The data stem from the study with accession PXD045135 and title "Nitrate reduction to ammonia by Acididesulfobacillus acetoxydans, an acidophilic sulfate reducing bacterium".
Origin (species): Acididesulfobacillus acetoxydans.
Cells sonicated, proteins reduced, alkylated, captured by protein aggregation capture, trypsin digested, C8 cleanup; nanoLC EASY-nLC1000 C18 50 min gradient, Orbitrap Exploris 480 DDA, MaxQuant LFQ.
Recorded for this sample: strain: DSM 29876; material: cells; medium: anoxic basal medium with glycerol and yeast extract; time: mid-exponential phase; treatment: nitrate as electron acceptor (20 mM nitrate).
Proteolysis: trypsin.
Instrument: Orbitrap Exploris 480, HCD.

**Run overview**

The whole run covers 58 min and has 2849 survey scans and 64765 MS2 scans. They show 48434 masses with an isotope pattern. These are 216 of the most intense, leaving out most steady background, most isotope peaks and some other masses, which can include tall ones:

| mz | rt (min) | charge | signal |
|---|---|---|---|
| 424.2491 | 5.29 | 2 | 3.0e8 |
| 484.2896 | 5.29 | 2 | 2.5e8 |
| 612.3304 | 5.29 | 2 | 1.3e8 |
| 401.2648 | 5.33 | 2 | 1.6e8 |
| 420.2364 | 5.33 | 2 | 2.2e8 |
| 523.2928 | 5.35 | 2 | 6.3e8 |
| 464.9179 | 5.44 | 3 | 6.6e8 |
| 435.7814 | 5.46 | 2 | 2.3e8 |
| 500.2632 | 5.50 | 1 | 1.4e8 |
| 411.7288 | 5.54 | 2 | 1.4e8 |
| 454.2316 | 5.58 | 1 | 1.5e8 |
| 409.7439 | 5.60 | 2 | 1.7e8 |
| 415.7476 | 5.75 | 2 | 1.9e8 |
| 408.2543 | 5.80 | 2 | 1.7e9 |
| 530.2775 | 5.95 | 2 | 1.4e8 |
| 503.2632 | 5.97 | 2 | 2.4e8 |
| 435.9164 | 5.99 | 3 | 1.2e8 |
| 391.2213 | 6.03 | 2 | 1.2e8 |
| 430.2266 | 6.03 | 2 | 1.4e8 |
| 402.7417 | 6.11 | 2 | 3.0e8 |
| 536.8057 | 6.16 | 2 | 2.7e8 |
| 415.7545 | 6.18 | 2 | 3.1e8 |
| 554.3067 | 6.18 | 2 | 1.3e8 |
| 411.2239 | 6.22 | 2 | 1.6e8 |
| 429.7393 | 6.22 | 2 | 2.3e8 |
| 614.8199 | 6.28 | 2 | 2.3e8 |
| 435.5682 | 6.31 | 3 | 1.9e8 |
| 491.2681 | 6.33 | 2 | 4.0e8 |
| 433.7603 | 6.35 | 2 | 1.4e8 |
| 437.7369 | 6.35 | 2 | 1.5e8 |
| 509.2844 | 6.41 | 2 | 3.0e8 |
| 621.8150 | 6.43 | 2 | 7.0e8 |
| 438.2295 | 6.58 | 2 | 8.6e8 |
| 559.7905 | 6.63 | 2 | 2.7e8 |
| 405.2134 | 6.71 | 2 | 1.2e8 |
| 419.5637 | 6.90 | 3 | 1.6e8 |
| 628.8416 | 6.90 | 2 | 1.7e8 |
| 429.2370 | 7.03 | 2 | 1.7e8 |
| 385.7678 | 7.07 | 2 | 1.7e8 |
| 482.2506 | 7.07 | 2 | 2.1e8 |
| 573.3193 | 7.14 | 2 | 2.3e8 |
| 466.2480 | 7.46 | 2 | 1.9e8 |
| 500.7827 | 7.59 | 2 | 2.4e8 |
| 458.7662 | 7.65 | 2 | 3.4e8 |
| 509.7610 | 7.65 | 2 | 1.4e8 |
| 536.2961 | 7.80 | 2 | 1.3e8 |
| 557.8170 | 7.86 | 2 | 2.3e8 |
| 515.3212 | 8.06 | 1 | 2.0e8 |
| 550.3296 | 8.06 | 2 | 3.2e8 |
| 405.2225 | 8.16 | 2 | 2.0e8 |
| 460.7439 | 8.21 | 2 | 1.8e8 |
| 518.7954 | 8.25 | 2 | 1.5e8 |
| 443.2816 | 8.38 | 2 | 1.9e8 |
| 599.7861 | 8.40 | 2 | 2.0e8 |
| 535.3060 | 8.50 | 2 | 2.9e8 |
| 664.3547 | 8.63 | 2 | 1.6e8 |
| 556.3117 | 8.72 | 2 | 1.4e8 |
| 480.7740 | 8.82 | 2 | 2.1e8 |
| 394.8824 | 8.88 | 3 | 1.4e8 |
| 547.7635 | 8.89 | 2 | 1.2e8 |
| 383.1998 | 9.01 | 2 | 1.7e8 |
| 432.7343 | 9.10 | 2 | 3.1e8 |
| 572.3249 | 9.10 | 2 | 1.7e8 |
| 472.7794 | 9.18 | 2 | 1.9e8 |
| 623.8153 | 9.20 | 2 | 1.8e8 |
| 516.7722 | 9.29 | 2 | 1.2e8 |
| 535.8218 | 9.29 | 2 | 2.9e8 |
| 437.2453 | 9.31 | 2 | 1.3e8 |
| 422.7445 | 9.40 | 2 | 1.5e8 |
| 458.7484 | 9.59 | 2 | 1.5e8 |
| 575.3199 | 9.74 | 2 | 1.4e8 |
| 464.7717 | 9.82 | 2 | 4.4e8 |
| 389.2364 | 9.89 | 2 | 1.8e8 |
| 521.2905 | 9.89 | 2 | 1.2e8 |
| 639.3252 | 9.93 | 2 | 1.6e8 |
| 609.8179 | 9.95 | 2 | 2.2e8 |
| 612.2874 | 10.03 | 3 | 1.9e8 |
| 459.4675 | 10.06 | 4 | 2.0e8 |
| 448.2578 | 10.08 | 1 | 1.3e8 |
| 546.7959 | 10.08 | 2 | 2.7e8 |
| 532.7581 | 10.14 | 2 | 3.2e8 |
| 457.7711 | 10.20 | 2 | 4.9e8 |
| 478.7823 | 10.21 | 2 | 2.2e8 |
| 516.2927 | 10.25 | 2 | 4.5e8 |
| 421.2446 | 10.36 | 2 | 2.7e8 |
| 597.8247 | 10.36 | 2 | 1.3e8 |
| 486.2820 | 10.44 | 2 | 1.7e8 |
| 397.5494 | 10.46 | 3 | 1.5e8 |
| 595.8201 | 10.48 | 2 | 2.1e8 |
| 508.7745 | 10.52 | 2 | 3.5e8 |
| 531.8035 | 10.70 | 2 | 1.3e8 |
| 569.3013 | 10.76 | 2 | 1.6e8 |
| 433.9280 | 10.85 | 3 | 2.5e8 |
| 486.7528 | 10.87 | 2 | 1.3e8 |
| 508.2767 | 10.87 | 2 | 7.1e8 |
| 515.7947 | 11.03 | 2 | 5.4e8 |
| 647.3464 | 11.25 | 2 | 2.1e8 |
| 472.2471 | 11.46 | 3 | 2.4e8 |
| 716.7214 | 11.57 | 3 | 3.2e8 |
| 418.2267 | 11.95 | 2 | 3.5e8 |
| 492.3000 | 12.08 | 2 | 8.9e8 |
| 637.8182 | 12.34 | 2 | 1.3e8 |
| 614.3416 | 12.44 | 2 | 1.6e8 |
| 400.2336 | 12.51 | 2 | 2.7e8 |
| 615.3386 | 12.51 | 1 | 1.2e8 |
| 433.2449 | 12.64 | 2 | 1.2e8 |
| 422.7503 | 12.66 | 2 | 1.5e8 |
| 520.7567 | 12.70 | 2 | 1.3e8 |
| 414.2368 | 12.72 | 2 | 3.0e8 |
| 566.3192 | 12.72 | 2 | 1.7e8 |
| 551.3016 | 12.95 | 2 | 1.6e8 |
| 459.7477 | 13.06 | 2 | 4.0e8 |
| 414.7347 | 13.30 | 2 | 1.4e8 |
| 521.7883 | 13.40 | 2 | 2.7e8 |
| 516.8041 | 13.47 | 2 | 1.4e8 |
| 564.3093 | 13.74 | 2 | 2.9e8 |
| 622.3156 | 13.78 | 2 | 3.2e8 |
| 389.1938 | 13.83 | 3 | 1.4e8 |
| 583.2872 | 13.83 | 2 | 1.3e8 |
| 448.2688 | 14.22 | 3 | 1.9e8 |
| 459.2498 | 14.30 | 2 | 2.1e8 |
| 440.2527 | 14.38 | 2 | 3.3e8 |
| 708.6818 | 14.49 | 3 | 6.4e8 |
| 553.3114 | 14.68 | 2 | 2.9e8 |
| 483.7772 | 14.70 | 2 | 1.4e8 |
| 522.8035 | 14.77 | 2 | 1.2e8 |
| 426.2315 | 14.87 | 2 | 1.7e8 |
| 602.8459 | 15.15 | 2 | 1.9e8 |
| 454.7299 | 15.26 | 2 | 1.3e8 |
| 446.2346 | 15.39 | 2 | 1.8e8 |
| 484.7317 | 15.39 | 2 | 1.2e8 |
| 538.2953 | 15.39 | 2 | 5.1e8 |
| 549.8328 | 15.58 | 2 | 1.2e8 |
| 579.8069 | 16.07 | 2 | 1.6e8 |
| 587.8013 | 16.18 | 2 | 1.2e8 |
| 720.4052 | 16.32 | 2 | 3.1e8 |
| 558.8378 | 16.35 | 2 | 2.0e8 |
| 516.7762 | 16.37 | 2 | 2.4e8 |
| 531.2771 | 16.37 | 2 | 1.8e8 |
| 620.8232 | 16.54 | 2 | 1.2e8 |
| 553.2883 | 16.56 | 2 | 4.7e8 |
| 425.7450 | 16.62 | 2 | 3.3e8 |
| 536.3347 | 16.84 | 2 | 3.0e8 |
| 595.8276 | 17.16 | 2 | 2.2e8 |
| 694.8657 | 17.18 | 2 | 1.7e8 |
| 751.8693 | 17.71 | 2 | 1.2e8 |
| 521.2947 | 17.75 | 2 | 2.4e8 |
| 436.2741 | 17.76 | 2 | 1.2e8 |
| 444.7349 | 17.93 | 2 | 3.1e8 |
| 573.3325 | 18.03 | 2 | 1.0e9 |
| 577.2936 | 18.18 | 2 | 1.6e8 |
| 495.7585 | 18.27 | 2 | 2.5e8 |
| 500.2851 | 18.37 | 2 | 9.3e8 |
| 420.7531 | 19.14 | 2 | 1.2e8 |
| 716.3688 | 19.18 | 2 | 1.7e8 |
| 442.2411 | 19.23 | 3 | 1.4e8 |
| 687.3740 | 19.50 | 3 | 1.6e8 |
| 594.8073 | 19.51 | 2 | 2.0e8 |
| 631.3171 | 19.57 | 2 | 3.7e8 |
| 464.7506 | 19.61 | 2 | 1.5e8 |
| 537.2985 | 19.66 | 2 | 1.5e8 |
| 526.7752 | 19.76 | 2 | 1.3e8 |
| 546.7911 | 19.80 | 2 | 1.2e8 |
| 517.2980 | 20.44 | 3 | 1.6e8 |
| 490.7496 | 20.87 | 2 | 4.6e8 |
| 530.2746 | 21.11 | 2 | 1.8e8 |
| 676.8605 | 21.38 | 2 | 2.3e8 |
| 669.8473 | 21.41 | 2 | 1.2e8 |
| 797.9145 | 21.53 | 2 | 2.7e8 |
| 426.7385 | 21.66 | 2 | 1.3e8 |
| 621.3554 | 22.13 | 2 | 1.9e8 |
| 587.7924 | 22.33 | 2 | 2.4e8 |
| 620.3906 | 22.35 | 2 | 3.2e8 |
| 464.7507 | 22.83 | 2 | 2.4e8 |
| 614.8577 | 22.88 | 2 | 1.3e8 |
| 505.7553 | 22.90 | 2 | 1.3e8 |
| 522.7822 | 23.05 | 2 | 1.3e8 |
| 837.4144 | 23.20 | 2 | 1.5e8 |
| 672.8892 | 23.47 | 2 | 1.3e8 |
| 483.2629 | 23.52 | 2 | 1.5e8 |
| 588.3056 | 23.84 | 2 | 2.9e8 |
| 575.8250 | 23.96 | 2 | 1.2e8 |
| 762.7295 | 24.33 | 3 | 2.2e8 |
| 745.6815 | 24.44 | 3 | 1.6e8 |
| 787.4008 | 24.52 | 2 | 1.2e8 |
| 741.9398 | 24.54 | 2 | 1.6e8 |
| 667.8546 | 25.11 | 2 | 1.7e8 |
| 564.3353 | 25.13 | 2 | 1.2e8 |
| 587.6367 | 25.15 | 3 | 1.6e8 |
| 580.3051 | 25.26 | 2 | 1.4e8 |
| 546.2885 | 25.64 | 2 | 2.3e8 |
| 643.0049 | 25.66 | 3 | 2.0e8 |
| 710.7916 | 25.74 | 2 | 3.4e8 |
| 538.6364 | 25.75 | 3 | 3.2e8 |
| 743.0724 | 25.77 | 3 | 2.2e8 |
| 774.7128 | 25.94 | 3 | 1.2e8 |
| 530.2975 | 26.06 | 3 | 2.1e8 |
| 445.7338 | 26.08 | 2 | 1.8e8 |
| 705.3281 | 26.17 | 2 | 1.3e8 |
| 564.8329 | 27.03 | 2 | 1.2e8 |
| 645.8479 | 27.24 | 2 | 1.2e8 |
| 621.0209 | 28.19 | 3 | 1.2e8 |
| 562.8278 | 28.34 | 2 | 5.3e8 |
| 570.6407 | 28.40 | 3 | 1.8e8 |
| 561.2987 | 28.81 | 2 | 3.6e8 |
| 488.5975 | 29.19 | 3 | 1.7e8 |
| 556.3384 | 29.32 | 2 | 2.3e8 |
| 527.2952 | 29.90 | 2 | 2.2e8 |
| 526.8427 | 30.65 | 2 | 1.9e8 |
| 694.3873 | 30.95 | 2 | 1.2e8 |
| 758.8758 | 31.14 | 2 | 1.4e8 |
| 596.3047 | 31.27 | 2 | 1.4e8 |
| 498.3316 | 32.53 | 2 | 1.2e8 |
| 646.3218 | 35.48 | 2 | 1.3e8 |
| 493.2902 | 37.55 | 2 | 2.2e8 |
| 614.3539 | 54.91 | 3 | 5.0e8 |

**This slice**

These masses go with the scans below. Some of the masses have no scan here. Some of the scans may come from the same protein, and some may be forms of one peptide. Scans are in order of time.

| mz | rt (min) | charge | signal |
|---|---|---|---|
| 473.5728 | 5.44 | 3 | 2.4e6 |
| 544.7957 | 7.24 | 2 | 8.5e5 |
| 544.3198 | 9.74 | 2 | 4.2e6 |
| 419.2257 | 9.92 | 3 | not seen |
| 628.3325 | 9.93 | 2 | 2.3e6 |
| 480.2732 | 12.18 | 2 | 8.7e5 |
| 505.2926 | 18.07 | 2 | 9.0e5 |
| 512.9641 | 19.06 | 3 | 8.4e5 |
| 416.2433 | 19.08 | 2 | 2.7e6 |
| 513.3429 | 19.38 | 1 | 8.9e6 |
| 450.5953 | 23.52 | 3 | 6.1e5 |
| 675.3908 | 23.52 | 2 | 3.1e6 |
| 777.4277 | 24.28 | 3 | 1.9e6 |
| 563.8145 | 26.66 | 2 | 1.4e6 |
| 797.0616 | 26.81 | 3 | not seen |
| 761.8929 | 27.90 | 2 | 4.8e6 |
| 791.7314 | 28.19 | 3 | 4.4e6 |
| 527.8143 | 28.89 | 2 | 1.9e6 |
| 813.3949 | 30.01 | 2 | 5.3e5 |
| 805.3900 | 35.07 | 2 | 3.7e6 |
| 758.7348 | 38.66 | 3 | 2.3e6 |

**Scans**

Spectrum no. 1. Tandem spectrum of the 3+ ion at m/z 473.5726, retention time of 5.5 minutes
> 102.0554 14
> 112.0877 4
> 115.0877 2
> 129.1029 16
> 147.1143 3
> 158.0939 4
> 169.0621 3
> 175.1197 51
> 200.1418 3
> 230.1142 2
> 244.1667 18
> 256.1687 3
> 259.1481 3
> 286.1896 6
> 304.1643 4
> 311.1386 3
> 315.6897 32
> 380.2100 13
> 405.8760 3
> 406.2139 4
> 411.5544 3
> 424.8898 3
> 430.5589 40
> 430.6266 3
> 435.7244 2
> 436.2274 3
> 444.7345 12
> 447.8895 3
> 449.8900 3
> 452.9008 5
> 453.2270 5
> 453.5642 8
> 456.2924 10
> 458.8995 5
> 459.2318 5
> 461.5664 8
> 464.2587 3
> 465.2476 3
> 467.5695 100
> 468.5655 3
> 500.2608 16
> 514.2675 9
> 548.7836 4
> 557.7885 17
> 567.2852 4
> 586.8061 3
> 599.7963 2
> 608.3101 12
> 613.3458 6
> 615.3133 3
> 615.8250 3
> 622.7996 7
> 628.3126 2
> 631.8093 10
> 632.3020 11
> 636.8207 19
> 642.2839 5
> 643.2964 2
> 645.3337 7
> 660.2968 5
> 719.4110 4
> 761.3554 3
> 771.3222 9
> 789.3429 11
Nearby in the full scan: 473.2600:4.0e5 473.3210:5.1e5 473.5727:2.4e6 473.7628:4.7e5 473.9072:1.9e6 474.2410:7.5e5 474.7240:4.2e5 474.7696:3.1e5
Marked peaks: [(175.1197, "y1"), (304.1643, "y2"), (259.1481, "y4++"), (315.6897, "y5++"), (380.2100, "y6++"), (444.7345, "y7++"), (411.5544, "y10+++"), (645.3337, "y11++"), (430.5589, "y11+++"), (660.2968, "b6"), (789.3429, "b7"), (622.7996, "b11++"), (158.0939, "y1-NH3"), (500.2608, "y4-NH3"), (613.3458, "y5-NH3"), (435.7244, "y7-H2O++"), (514.2675, "y8-NH3++"), (557.7885, "y9-NH3++"), (608.3101, "y10-NH3++"), (636.8207, "y11-NH3++"), (169.0621, "b2-H2O"), (642.2839, "b6-H2O"), (771.3222, "b7-H2O"), (102.0554, "a1"), (632.3020, "a6"), (467.5695, "prec-H2O+++"), (112.0877, "Imm-R-NH3"), (436.2274, "y7-H2O++ 13C")]
Matches:
* EGTSREELGRER	0.99
Source protein: Valine--tRNA ligase (valS, A0A8S0XA20)

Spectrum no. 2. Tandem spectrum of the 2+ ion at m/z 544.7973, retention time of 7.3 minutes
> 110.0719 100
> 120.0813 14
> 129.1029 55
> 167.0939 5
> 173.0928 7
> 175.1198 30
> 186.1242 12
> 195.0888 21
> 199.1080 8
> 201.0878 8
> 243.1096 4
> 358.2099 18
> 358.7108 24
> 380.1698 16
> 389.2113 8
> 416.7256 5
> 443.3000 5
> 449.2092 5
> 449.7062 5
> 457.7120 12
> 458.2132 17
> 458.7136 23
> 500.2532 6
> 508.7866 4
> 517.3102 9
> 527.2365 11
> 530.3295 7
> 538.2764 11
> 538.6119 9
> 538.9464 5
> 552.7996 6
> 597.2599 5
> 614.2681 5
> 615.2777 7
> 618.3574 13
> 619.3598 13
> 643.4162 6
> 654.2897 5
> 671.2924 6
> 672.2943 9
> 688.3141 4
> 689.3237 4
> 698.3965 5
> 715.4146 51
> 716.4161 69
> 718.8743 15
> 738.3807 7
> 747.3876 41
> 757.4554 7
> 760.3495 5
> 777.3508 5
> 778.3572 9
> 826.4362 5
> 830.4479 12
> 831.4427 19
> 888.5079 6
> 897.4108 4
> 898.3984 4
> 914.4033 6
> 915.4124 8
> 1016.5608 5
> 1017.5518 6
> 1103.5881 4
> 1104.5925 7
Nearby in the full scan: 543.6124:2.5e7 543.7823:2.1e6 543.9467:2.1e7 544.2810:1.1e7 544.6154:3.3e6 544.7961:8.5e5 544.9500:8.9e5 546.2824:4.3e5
Marked peaks: [(443.3000, "y4"), (530.3295, "y5"), (643.4162, "y6"), (757.4554, "y7"), (888.5079, "y8"), (1017.5518, "y9"), (201.0878, "b2"), (129.1029, "y1-H2O"), (173.0928, "a2")]
Matches:
* AEMNISPAKK	0.90
Source protein: Valine--tRNA ligase (valS, A0A8S0XA20)
Another precursor seems to contribute: HGGGAFSGKDPTKVDR [z=3] - y1 175.1198, b2 195.0888, b5 380.1698, y4 517.3102, b6 527.2365, b7 614.2681, y5 618.3574, b8 671.2924, y6 715.4146

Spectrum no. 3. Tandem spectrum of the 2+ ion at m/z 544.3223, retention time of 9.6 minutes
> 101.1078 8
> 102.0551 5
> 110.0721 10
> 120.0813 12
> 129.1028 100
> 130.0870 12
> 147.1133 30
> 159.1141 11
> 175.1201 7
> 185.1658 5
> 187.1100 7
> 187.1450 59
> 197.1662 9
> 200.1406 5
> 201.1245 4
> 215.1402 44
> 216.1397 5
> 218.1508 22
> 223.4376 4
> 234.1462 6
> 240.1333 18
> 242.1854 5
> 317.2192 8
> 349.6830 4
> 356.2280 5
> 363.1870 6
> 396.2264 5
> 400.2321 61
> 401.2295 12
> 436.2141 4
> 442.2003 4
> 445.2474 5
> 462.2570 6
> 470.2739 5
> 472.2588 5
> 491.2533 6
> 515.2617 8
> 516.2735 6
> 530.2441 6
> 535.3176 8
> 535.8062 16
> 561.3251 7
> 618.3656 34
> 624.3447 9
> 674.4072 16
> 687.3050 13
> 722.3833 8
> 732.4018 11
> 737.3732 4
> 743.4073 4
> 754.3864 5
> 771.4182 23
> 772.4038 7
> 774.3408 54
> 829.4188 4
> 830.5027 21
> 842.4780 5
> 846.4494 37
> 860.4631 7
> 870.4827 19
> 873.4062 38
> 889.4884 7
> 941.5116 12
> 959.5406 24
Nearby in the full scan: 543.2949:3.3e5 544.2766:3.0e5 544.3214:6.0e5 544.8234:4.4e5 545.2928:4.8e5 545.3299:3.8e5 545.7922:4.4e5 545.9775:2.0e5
Marked peaks: [(147.1133, "y1"), (218.1508, "y2"), (317.2192, "y3"), (618.3656, "y6"), (732.4018, "y7"), (846.4494, "y8"), (959.5406, "y9"), (242.1854, "b2"), (356.2280, "b3"), (470.2739, "b4"), (624.3447, "b6"), (771.4182, "b7"), (870.4827, "b8"), (941.5116, "b9"), (129.1028, "y1-H2O"), (130.0870, "y1-NH3"), (200.1406, "y2-H2O"), (201.1245, "y2-NH3"), (829.4188, "y8-NH3"), (754.3864, "b7-NH3"), (462.2570, "b9-H2O++"), (101.1078, "a1"), (535.3176, "prec-H2O++"), (535.8062, "prec-NH3++"), (472.2588, "PGFVA internal"), (120.0813, "Imm-F")]
Matches:
* KLNNPGFVAK	0.99
Source protein: Valine--tRNA ligase (valS, A0A8S0XA20)
Another precursor seems to contribute: TLVSGDDPGAR [z=2] - y1 175.1201, b2 215.1402, y4 400.2321, y5 515.2617, y7 687.3050, y8 774.3408, y9 873.4062

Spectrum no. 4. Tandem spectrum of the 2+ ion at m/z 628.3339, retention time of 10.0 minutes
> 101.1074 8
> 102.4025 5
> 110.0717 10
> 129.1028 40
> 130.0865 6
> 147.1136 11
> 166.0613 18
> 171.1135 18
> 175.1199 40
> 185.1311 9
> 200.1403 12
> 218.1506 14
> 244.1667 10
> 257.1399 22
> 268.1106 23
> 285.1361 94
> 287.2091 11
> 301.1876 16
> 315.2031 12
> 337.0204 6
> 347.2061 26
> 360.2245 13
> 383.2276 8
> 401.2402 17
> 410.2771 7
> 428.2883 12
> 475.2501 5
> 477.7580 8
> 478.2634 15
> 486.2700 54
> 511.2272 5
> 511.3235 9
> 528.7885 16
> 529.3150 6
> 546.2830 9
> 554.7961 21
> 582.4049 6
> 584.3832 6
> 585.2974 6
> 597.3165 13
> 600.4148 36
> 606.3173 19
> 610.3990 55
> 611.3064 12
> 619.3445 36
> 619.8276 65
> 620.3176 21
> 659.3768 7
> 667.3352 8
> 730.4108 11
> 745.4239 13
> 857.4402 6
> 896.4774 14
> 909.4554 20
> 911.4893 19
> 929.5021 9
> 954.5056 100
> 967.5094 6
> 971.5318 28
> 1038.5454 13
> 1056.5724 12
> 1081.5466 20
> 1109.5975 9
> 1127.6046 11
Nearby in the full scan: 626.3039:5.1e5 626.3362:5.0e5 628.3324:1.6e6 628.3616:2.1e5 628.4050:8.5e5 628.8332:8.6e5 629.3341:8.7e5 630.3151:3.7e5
Marked peaks: [(175.1199, "y1"), (347.2061, "y3"), (971.5318, "y8"), (486.2700, "y8++"), (554.7961, "y9++"), (285.1361, "b2"), (511.2272, "b4"), (667.3352, "b5"), (909.4554, "b7"), (1081.5466, "b9"), (954.5056, "y8-NH3"), (477.7580, "y8-NH3++"), (546.2830, "y9-NH3++"), (257.1399, "a2"), (110.0717, "Imm-H")]
Matches:
* FHPERLEATR	0.99
Source protein: Valine--tRNA ligase (valS, A0A8S0XA20)

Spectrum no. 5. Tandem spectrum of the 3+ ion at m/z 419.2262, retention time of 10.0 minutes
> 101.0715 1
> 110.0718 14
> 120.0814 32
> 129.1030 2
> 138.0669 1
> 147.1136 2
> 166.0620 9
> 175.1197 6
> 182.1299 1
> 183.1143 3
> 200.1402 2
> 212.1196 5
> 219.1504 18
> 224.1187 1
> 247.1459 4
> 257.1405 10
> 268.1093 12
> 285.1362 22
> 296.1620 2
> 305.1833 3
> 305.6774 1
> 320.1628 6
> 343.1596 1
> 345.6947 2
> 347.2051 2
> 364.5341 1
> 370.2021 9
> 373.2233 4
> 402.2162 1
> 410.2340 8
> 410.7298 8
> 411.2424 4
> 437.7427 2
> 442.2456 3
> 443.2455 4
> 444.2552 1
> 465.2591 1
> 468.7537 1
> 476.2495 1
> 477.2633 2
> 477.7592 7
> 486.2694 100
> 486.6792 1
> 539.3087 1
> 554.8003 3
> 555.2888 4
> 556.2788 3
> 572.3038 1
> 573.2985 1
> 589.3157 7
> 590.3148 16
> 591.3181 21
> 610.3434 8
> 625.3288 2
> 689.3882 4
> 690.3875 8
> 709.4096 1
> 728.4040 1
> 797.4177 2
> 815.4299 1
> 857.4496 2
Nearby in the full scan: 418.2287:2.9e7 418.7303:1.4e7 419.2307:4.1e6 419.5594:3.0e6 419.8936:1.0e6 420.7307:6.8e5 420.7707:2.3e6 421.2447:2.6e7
Same neutral mass as scan 4, at another charge and at about the same time. Shared peaks include scan 4's b2, y1, y3, y8++ and y9++.
Marked peaks: [(175.1197, "y1"), (347.2051, "y3"), (476.2495, "y4"), (373.2233, "y6++"), (437.7427, "y7++"), (486.2694, "y8++"), (554.8003, "y9++"), (370.2021, "y9+++"), (285.1362, "b2"), (572.3038, "y5-NH3"), (728.4040, "y6-NH3"), (857.4496, "y7-NH3"), (477.2633, "y8-H2O++"), (477.7592, "y8-NH3++"), (257.1405, "a2"), (110.0718, "Imm-H"), (120.0814, "Imm-F")]
Matches:
* FHPERLEATR	0.99
Source protein: Valine--tRNA ligase (valS, A0A8S0XA20)

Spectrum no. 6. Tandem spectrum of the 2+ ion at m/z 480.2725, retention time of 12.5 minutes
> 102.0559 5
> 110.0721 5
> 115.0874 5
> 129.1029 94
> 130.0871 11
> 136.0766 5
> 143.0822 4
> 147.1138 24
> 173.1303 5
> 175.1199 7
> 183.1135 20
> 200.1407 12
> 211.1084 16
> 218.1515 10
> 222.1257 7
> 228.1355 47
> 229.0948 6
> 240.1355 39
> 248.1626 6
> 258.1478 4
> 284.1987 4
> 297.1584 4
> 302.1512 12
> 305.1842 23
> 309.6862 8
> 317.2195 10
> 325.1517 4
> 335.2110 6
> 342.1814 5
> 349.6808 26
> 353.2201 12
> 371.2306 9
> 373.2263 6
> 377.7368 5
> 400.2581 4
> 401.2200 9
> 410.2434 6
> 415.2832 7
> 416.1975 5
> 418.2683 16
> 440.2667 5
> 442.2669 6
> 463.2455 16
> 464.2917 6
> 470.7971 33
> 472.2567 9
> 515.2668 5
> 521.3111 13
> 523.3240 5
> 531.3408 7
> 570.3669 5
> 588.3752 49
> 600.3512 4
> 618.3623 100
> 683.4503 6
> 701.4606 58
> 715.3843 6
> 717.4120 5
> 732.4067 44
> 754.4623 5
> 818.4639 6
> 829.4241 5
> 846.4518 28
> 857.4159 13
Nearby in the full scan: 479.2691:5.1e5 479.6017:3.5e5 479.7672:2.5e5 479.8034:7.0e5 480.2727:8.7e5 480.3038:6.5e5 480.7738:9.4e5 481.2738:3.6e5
Relative to scan 3, the neutral mass is about 128.10 Da lighter. The peaks in common include scan 3's y1, y2, y3, y6, y7 and y8. Moved by the same mass: scan 3's b3 to 228.1355 (b2 here), b4 to 342.1814 (b3 here).
Marked peaks: [(147.1138, "y1"), (218.1515, "y2"), (317.2195, "y3"), (464.2917, "y4"), (521.3111, "y5"), (618.3623, "y6"), (309.6862, "y6++"), (732.4067, "y7"), (846.4518, "y8"), (228.1355, "b2"), (342.1814, "b3"), (129.1029, "y1-H2O"), (130.0871, "y1-NH3"), (715.3843, "y7-NH3"), (829.4241, "y8-NH3"), (211.1084, "b2-NH3"), (325.1517, "b3-NH3"), (200.1407, "a2"), (302.1512, "PGF internal"), (401.2200, "PGFV internal"), (416.1975, "NPGF internal"), (472.2567, "PGFVA internal")]
Matches:
* LNNPGFVAK	0.99
Source protein: Valine--tRNA ligase (valS, A0A8S0XA20)

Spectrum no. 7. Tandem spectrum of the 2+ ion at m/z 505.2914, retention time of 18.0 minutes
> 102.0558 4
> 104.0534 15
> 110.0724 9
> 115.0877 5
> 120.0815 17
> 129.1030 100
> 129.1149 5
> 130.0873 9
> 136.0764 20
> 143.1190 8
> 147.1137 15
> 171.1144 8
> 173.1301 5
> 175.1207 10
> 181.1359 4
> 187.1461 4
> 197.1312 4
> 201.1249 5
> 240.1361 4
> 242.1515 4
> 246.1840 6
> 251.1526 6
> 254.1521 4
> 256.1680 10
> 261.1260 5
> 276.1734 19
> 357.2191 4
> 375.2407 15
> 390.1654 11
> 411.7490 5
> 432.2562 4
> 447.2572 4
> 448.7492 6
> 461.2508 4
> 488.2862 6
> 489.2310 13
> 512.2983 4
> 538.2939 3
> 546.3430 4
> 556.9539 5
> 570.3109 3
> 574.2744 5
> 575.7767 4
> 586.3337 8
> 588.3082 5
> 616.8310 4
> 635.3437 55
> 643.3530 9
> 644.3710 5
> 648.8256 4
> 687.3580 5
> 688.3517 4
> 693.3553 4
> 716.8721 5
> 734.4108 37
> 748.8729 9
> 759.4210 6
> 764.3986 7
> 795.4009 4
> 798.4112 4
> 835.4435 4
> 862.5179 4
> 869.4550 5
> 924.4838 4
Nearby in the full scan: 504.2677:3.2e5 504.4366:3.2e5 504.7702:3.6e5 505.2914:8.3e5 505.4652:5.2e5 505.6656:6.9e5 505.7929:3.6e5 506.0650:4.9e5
Marked peaks: [(147.1137, "y1"), (246.1840, "y2"), (538.2939, "y4"), (734.4108, "y6"), (862.5179, "y7"), (276.1734, "b2"), (375.2407, "b3"), (635.3437, "b5"), (764.3986, "b6"), (129.1030, "y1-H2O"), (130.0873, "y1-NH3"), (357.2191, "y3-H2O"), (390.1654, "PYE internal"), (488.2862, "KVPY internal"), (102.0558, "Imm-E"), (120.0815, "Imm-F"), (136.0764, "Imm-Y")]
Matches:
* FKVPYEVK	0.99
Source protein: N5-carboxyaminoimidazole ribonucleotide mutase (purE, A0A8S0XWE4)

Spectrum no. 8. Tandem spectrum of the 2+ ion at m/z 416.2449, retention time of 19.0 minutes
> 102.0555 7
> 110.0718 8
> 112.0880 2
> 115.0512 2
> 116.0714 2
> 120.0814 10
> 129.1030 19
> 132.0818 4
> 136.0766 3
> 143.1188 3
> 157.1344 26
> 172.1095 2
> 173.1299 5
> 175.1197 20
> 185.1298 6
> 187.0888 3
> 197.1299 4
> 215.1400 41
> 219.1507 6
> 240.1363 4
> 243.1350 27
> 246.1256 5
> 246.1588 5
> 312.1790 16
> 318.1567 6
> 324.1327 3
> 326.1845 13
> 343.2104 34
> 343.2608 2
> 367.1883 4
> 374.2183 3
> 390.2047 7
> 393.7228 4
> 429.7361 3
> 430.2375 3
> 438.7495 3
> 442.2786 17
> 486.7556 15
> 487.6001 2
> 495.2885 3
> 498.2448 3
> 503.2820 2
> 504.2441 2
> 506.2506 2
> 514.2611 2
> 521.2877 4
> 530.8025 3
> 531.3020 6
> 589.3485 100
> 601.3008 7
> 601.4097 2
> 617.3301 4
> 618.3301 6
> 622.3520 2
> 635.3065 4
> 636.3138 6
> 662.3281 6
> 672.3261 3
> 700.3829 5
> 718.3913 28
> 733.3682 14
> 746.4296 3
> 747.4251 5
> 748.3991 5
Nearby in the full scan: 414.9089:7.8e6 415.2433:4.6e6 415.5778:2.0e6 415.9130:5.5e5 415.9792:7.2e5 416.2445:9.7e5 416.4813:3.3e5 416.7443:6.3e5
Marked peaks: [(175.1197, "y1"), (246.1588, "y2"), (343.2104, "y3"), (442.2786, "y4"), (589.3485, "y5"), (718.3913, "y6"), (243.1350, "b2"), (390.2047, "b3"), (326.1845, "y3-NH3"), (700.3829, "y6-H2O"), (215.1400, "a2"), (197.1299, "VP internal"), (102.0555, "Imm-E"), (112.0880, "Imm-R-NH3"), (120.0814, "Imm-F")]
Matches:
* LEFVPAR	0.99
Source protein: Valine--tRNA ligase (valS, A0A8S0XA20)

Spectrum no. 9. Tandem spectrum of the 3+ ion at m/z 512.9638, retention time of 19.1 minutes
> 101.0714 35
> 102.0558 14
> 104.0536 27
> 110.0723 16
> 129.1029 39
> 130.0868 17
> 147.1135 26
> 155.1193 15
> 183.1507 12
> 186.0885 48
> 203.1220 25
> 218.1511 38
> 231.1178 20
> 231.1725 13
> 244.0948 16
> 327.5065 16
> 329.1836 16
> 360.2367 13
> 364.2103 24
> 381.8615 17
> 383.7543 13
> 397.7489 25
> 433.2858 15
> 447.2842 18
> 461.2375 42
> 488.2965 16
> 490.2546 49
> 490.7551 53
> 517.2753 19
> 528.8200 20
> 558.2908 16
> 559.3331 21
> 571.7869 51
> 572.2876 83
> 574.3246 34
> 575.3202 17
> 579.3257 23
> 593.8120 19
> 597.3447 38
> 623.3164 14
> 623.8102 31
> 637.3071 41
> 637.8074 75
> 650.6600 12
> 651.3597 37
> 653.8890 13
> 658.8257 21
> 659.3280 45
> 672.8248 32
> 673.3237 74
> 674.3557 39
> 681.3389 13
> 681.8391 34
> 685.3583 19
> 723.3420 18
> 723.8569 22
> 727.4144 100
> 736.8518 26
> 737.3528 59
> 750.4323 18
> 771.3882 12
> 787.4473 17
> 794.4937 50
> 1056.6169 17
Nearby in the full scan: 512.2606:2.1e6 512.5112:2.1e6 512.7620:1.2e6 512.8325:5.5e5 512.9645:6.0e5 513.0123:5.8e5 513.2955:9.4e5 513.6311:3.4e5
Marked peaks: [(147.1135, "y1"), (360.2367, "y3"), (488.2965, "y4"), (559.3331, "y5"), (674.3557, "y6"), (787.4473, "y7"), (1056.6169, "y10"), (528.8200, "y10++"), (597.3447, "y11++"), (653.8890, "y12++"), (231.1178, "b2"), (651.3597, "b6"), (750.4323, "b7"), (129.1029, "y1-H2O"), (130.0868, "y1-NH3"), (203.1220, "a2"), (101.0714, "Imm-Q"), (104.0536, "Imm-M"), (110.0723, "Imm-H")]
Matches:
* VMIHGLVLDAQGRK	0.99
Source protein: Valine--tRNA ligase (valS, A0A8S0XA20)

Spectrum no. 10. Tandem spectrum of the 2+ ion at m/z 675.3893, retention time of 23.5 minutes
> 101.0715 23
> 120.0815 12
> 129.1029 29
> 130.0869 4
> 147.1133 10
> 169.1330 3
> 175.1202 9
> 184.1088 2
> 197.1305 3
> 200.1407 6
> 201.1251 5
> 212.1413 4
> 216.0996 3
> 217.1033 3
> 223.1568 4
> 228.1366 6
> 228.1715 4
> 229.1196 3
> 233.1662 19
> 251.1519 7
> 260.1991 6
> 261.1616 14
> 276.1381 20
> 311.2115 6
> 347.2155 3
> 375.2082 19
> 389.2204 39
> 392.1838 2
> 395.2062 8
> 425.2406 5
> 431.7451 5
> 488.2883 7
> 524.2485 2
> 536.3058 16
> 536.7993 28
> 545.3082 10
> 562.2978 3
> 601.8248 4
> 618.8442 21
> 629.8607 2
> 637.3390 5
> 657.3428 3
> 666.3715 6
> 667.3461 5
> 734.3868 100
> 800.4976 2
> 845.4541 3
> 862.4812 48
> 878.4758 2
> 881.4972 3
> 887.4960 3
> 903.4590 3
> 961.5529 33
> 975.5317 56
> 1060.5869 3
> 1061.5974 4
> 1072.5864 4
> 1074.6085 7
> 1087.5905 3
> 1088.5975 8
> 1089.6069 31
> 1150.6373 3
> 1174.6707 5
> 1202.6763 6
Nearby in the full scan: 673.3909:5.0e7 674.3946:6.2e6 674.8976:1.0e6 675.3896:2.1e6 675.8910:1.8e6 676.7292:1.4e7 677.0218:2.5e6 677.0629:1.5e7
Marked peaks: [(175.1202, "y1"), (395.2062, "y3"), (524.2485, "y4"), (637.3390, "y5"), (734.3868, "y6"), (862.4812, "y7"), (431.7451, "y7++"), (961.5529, "y8"), (1089.6069, "y9"), (545.3082, "y9++"), (618.8442, "y10++"), (261.1616, "b2"), (389.2204, "b3"), (488.2883, "b4"), (845.4541, "y7-NH3"), (1072.5864, "y9-NH3"), (536.3058, "y9-H2O++"), (536.7993, "y9-NH3++"), (233.1662, "a2"), (200.1407, "QV-CO internal"), (228.1366, "QV internal"), (228.1715, "VK internal"), (276.1381, "FQ internal"), (101.0715, "Imm-Q"), (120.0815, "Imm-F")]
Matches:
* LFQVKPLEGYR	0.99
Source protein: DUF2442 domain-containing protein (DEACI_1795, A0A8S0WFK8)

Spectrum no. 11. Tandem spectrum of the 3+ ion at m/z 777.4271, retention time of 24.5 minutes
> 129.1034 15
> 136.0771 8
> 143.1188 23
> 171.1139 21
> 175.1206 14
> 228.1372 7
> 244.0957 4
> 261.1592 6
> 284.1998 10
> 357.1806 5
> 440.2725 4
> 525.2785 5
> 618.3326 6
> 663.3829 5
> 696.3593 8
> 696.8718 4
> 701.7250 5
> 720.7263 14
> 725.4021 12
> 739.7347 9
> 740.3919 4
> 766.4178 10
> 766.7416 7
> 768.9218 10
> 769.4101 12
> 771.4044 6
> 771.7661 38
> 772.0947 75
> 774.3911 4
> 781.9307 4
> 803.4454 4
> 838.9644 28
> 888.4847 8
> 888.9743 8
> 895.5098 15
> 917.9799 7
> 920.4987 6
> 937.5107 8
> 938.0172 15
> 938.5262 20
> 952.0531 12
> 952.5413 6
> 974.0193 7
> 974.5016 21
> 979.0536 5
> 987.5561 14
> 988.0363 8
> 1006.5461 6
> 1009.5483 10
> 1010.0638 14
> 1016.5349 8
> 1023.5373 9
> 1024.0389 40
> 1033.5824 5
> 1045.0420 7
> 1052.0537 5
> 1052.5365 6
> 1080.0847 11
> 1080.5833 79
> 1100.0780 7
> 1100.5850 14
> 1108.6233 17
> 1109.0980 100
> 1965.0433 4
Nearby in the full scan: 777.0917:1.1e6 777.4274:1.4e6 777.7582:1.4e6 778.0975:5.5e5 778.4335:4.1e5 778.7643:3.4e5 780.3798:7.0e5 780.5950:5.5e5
Marked peaks: none
Matches: no reliable match

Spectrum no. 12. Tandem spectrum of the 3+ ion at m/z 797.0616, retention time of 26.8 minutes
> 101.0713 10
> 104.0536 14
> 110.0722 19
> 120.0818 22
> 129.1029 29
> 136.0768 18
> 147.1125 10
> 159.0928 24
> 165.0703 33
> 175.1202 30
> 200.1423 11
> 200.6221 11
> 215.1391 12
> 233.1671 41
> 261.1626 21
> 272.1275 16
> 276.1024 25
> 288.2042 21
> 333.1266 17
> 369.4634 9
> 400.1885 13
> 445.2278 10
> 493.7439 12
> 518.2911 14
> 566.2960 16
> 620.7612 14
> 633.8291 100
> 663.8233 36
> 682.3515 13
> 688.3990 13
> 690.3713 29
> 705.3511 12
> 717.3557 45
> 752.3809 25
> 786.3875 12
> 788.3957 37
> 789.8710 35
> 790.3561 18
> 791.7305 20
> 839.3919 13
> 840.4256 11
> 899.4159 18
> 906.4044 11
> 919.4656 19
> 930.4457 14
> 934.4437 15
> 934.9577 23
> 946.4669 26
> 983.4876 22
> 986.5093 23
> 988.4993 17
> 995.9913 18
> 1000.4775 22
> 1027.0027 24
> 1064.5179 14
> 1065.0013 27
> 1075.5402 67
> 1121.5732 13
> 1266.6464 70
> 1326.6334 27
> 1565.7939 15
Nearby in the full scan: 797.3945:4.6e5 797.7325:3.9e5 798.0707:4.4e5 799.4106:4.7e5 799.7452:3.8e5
Marked peaks: [(147.1125, "y1"), (518.2911, "y5"), (688.3990, "y7"), (1266.6464, "y13"), (633.8291, "y13++"), (690.3713, "y14++"), (1565.7939, "y15"), (1121.5732, "y21++"), (276.1024, "b2"), (333.1266, "b3"), (129.1029, "y1-H2O"), (101.0713, "Imm-Q"), (104.0536, "Imm-M"), (110.0722, "Imm-H"), (136.0768, "Imm-Y"), (159.0928, "Imm-W")]
Matches:
* M[Oxidation]QGYNTLWLPGTDHAGIATQAK	0.90
Source protein: Valine--tRNA ligase (valS, A0A8S0XA20)

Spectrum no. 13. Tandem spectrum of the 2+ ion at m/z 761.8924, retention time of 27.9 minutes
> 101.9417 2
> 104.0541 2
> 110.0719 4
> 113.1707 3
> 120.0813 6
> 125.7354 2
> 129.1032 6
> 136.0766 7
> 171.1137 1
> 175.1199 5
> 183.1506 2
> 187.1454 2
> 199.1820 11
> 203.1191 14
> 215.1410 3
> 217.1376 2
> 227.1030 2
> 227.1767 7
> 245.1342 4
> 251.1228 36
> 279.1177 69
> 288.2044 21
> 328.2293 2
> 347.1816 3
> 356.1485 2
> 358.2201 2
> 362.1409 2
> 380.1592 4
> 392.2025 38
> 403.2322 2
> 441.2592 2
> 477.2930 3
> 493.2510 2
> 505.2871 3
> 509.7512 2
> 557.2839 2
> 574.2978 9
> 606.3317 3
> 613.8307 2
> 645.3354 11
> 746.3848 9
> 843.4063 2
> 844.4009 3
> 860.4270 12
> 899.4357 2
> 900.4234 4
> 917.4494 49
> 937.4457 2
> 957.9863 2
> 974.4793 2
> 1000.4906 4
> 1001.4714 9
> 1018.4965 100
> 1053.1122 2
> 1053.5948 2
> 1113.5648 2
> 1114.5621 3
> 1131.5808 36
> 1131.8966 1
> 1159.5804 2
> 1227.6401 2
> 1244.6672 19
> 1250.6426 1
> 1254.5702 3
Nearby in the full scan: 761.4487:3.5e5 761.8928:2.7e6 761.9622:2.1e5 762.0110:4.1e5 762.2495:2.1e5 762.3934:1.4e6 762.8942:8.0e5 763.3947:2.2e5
Marked peaks: [(175.1199, "y1"), (288.2044, "y2"), (403.2322, "y3"), (574.2978, "y5"), (645.3354, "y6"), (746.3848, "y7"), (860.4270, "y8"), (917.4494, "y9"), (1018.4965, "y10"), (509.7512, "y10++"), (1131.5808, "y11"), (1244.6672, "y12"), (279.1177, "b2"), (392.2025, "b3"), (505.2871, "b4"), (606.3317, "b5"), (843.4063, "y8-NH3"), (899.4357, "y9-H2O"), (900.4234, "y9-NH3"), (1000.4906, "y10-H2O"), (1001.4714, "y10-NH3"), (1113.5648, "y11-H2O"), (1114.5621, "y11-NH3"), (557.2839, "y11-H2O++"), (1227.6401, "y12-NH3"), (613.8307, "y12-H2O++"), (251.1228, "a2"), (477.2930, "a4"), (187.1454, "IT-CO internal"), (199.1820, "LI-CO internal"), (215.1410, "IT internal"), (217.1376, "ML-CO internal"), (227.1767, "LI internal"), (245.1342, "ML internal"), (358.2201, "MLI internal"), (104.0541, "Imm-M"), (120.0813, "Imm-F")]
Matches:
* FMLITGNTAGNDLR	0.99
Source protein: Valine--tRNA ligase (valS, A0A8S0XA20)

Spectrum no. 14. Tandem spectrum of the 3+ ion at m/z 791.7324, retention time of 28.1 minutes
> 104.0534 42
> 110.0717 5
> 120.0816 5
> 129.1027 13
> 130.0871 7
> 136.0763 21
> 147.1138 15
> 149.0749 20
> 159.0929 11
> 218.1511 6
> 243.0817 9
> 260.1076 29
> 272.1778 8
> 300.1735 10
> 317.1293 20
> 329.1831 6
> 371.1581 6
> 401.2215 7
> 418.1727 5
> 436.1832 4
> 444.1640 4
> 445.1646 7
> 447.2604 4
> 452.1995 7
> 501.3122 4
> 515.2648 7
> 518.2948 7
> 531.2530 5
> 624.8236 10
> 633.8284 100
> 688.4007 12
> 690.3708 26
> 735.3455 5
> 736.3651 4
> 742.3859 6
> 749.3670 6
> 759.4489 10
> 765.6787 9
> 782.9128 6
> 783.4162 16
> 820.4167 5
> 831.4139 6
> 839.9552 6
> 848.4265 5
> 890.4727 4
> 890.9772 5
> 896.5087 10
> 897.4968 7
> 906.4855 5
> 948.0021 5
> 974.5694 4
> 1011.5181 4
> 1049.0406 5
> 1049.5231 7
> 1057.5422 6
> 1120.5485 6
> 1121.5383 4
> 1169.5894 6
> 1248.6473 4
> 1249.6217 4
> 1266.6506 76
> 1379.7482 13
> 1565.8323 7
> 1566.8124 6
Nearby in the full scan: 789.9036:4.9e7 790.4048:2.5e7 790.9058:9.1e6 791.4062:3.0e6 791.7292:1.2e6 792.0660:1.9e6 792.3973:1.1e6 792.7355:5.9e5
Compared with scan 12, this peptide measures about 15.99 Da lighter. Shared peaks include that scan's y1, y5, y7, y13, y13++ and y14++. Moved by the same mass: scan 12's b2 to 260.1076.
Marked peaks: [(147.1138, "y1"), (218.1511, "y2"), (447.2604, "y4"), (518.2948, "y5"), (688.4007, "y7"), (759.4489, "y8"), (896.5087, "y9"), (1011.5181, "y10"), (1169.5894, "y12"), (1266.6506, "y13"), (633.8284, "y13++"), (1379.7482, "y14"), (690.3708, "y14++"), (1565.8323, "y15"), (783.4162, "y15++"), (839.9552, "y16++"), (890.4727, "y17++"), (1057.5422, "y20++"), (260.1076, "b2"), (317.1293, "b3"), (129.1027, "y1-H2O"), (130.0871, "y1-NH3"), (329.1831, "y3-NH3"), (1248.6473, "y13-H2O"), (1249.6217, "y13-NH3"), (624.8236, "y13-H2O++"), (1049.0406, "y20-NH3++"), (243.0817, "b2-NH3"), (272.1778, "LW-CO internal"), (300.1735, "LW internal"), (371.1581, "PGTD internal"), (401.2215, "TLW internal"), (436.1832, "GYNT internal"), (515.2648, "NTLW internal"), (104.0534, "Imm-M"), (110.0717, "Imm-H"), (136.0763, "Imm-Y"), (159.0929, "Imm-W"), (890.9772, "y17++ 13C")]
Matches:
* MQGYNTLWLPGTDHAGIATQAK	0.99
Source protein: Valine--tRNA ligase (valS, A0A8S0XA20)

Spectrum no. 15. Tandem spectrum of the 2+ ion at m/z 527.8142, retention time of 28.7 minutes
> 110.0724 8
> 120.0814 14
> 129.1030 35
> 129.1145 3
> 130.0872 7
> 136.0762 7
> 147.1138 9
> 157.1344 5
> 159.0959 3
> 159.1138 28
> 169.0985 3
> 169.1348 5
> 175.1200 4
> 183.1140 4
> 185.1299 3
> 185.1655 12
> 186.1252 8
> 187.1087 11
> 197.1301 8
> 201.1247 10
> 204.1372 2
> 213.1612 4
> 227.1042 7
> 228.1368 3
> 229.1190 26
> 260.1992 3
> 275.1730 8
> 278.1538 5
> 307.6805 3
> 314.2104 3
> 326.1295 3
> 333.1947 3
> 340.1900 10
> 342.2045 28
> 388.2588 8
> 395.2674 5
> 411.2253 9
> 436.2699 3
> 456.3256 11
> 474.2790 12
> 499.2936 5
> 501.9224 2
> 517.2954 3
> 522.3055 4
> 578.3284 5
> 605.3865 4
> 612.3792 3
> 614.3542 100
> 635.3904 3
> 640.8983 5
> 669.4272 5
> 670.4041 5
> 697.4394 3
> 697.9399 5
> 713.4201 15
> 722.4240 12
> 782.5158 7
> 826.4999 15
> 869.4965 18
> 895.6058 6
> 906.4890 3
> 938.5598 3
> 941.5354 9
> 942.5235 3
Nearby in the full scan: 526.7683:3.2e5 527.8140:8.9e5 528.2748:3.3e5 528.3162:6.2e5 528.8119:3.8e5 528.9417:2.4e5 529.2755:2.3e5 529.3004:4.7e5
Marked peaks: [(147.1138, "y1"), (204.1372, "y2"), (275.1730, "y3"), (388.2588, "y4"), (517.2954, "y5"), (614.3542, "y6"), (307.6805, "y6++"), (713.4201, "y7"), (826.4999, "y8"), (941.5354, "y9"), (229.1190, "b2"), (342.2045, "b3"), (129.1030, "y1-H2O"), (130.0872, "y1-NH3"), (187.1087, "y2-NH3"), (499.2936, "y5-H2O"), (201.1247, "a2"), (314.2104, "a3"), (157.1344, "LA-CO internal"), (169.1348, "VP-CO internal"), (185.1299, "LA internal"), (185.1655, "LV-CO internal"), (197.1301, "VP internal"), (213.1612, "LV internal"), (227.1042, "PE internal"), (340.1900, "PEL internal"), (411.2253, "PELA internal")]
Matches:
* LDLVPELAGK	0.99
Source protein: Valine--tRNA ligase (valS, A0A8S0XA20)
Another precursor seems to contribute: GKFSLSFLR [z=2] - y1 175.1200, b2 186.1252, b3 333.1947, y4 522.3055, y5 635.3904, y6 722.4240, y7 869.4965

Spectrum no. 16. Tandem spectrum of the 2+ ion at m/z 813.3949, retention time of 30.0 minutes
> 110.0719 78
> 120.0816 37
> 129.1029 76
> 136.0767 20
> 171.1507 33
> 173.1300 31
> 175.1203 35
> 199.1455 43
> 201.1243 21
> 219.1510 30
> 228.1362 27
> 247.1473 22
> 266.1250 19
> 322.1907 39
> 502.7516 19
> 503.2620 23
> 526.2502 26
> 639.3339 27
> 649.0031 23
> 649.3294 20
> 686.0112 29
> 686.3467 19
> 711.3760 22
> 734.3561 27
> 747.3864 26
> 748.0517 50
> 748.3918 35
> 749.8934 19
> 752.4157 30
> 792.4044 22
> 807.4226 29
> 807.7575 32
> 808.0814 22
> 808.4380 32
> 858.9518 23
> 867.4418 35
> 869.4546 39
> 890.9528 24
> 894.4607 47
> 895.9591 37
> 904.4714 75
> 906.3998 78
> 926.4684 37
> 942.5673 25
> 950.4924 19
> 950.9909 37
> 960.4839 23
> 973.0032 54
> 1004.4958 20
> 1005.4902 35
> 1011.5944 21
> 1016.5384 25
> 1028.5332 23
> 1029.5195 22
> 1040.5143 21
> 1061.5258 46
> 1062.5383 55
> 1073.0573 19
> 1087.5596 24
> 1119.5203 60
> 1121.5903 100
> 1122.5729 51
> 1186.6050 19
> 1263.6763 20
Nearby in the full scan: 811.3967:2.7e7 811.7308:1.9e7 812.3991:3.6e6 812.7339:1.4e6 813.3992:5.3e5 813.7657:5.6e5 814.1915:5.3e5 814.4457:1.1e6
Marked peaks: [(175.1203, "y1"), (734.3561, "y6"), (906.3998, "y8"), (1119.5203, "y10"), (247.1473, "b2"), (219.1510, "a2"), (120.0816, "Imm-F")]
Matches:
* FVLM[Oxidation]NVGDFEEGPR	0.90
Source protein: Valine--tRNA ligase (valS, A0A8S0XA20)

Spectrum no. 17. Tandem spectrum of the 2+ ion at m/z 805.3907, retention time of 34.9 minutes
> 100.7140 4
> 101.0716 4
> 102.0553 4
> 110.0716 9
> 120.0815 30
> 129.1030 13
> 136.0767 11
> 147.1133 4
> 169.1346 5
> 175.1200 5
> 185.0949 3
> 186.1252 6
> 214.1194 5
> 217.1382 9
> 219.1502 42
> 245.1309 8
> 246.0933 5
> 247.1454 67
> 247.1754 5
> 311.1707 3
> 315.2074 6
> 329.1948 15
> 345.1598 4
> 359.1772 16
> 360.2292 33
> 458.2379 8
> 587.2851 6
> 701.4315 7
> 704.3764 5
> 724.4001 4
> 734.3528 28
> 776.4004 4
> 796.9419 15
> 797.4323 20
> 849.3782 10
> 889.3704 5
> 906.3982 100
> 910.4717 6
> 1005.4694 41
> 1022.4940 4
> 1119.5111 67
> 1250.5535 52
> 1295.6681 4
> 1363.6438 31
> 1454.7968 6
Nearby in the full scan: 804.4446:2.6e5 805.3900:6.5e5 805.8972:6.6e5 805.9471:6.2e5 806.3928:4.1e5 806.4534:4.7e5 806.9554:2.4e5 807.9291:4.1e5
Relative to scan 16, the neutral mass is about 16.01 Da lighter. Shared peaks include scan 16's b2, y1, y6, y8 and y10.
Marked peaks: [(175.1200, "y1"), (329.1948, "y3"), (458.2379, "y4"), (587.2851, "y5"), (734.3528, "y6"), (849.3782, "y7"), (906.3982, "y8"), (1005.4694, "y9"), (1119.5111, "y10"), (1250.5535, "y11"), (1363.6438, "y12"), (247.1454, "b2"), (360.2292, "b3"), (889.3704, "y8-NH3"), (219.1502, "a2"), (186.1252, "NV-CO internal"), (214.1194, "NV internal"), (217.1382, "LM-CO internal"), (245.1309, "LM internal"), (246.0933, "MN internal"), (345.1598, "MNV internal"), (359.1772, "LMN internal"), (102.0553, "Imm-E"), (120.0815, "Imm-F")]
Matches:
* FVLMNVGDFEEGPR	0.99
Source protein: Valine--tRNA ligase (valS, A0A8S0XA20)
Another precursor seems to contribute: RPELVEADIIVSGGR [z=2] - y7 701.4315, b6 724.4001, b8 910.4717, y14 1454.7968

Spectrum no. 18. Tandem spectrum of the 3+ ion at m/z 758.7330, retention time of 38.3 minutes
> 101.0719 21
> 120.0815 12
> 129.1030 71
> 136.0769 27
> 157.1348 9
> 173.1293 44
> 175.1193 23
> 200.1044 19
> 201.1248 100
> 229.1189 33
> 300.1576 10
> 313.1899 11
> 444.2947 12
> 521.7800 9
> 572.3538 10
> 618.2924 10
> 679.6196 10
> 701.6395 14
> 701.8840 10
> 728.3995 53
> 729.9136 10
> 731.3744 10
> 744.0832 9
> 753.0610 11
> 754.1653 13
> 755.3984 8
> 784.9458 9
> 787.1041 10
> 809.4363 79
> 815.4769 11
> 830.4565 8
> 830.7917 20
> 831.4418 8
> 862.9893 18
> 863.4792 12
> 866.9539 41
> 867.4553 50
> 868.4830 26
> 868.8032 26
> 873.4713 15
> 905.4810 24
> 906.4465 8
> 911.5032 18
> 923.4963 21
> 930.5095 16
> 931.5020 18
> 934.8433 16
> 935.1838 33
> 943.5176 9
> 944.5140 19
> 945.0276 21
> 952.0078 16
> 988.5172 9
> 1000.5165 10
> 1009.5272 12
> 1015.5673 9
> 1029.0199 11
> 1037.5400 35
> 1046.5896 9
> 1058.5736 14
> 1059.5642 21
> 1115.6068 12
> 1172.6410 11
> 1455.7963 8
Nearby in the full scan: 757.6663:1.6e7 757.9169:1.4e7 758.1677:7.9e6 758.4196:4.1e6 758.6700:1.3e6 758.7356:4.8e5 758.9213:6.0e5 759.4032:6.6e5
Marked peaks: [(175.1193, "y1"), (809.4363, "y14++"), (866.9539, "y15++"), (923.4963, "y16++"), (952.0078, "y17++"), (1037.5400, "y19++"), (201.1248, "b2"), (867.4553, "b9"), (1000.5165, "y18-NH3++"), (1029.0199, "y19-NH3++"), (173.1293, "a2"), (753.0610, "prec-NH3+++"), (136.0769, "Imm-Y")]
Matches:
* SLGNGIDPIEVIDRYGADTLR	0.90
Source protein: Valine--tRNA ligase (valS, A0A8S0XA20)
Another precursor seems to contribute: DIAQLMKAEGLIKDVETIQDDKQGVIR [z=4] - b2 229.1189, b3 300.1576, y4 444.2947, y5 572.3538, y7 815.4769, y8 930.5095, y9 1058.5736

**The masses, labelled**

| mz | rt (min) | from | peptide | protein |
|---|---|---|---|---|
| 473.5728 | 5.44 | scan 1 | EGTSREELGRER | valS |
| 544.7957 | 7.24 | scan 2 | AEMNISPAKK | valS |
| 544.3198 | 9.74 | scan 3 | KLNNPGFVAK | valS |
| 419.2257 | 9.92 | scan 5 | FHPERLEATR | valS |
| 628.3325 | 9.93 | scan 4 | FHPERLEATR | valS |
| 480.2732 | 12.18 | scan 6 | LNNPGFVAK | valS |
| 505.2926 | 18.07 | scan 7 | FKVPYEVK | purE |
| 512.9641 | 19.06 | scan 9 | VMIHGLVLDAQGRK | valS |
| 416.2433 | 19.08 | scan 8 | LEFVPAR | valS |
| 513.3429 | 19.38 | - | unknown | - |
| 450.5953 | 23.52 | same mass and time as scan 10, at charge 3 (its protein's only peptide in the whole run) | LFQVKPLEGYR | DUF2442 domain-containing protein (A0A8S0WFK8) (rests on one peptide) |
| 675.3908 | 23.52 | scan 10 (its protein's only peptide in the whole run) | LFQVKPLEGYR | DUF2442 domain-containing protein (A0A8S0WFK8) (rests on one peptide) |
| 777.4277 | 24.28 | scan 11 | unknown | - |
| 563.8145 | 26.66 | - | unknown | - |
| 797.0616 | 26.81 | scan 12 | M[Oxidation]QGYNTLWLPGTDHAGIATQAK | valS |
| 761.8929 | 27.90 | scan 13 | FMLITGNTAGNDLR | valS |
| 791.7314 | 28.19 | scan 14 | MQGYNTLWLPGTDHAGIATQAK | valS |
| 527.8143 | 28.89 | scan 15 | LDLVPELAGK | valS |
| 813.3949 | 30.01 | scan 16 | FVLM[Oxidation]NVGDFEEGPR | valS |
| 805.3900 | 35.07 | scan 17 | FVLMNVGDFEEGPR | valS |
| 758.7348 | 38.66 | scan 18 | SLGNGIDPIEVIDRYGADTLR | valS |

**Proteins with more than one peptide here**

- Scans 1, 2, 3, 4, 5, 6, 8, 9, 12, 13, 14, 15, 16, 17 and 18: 12 peptides of Valine--tRNA ligase (valS, A0A8S0XA20). These scans cover residues 80-101, 109-120, 389-395, 520-533, 537-581, 593-606, 775-784, 816-825 and 873-882 of its 914 residues.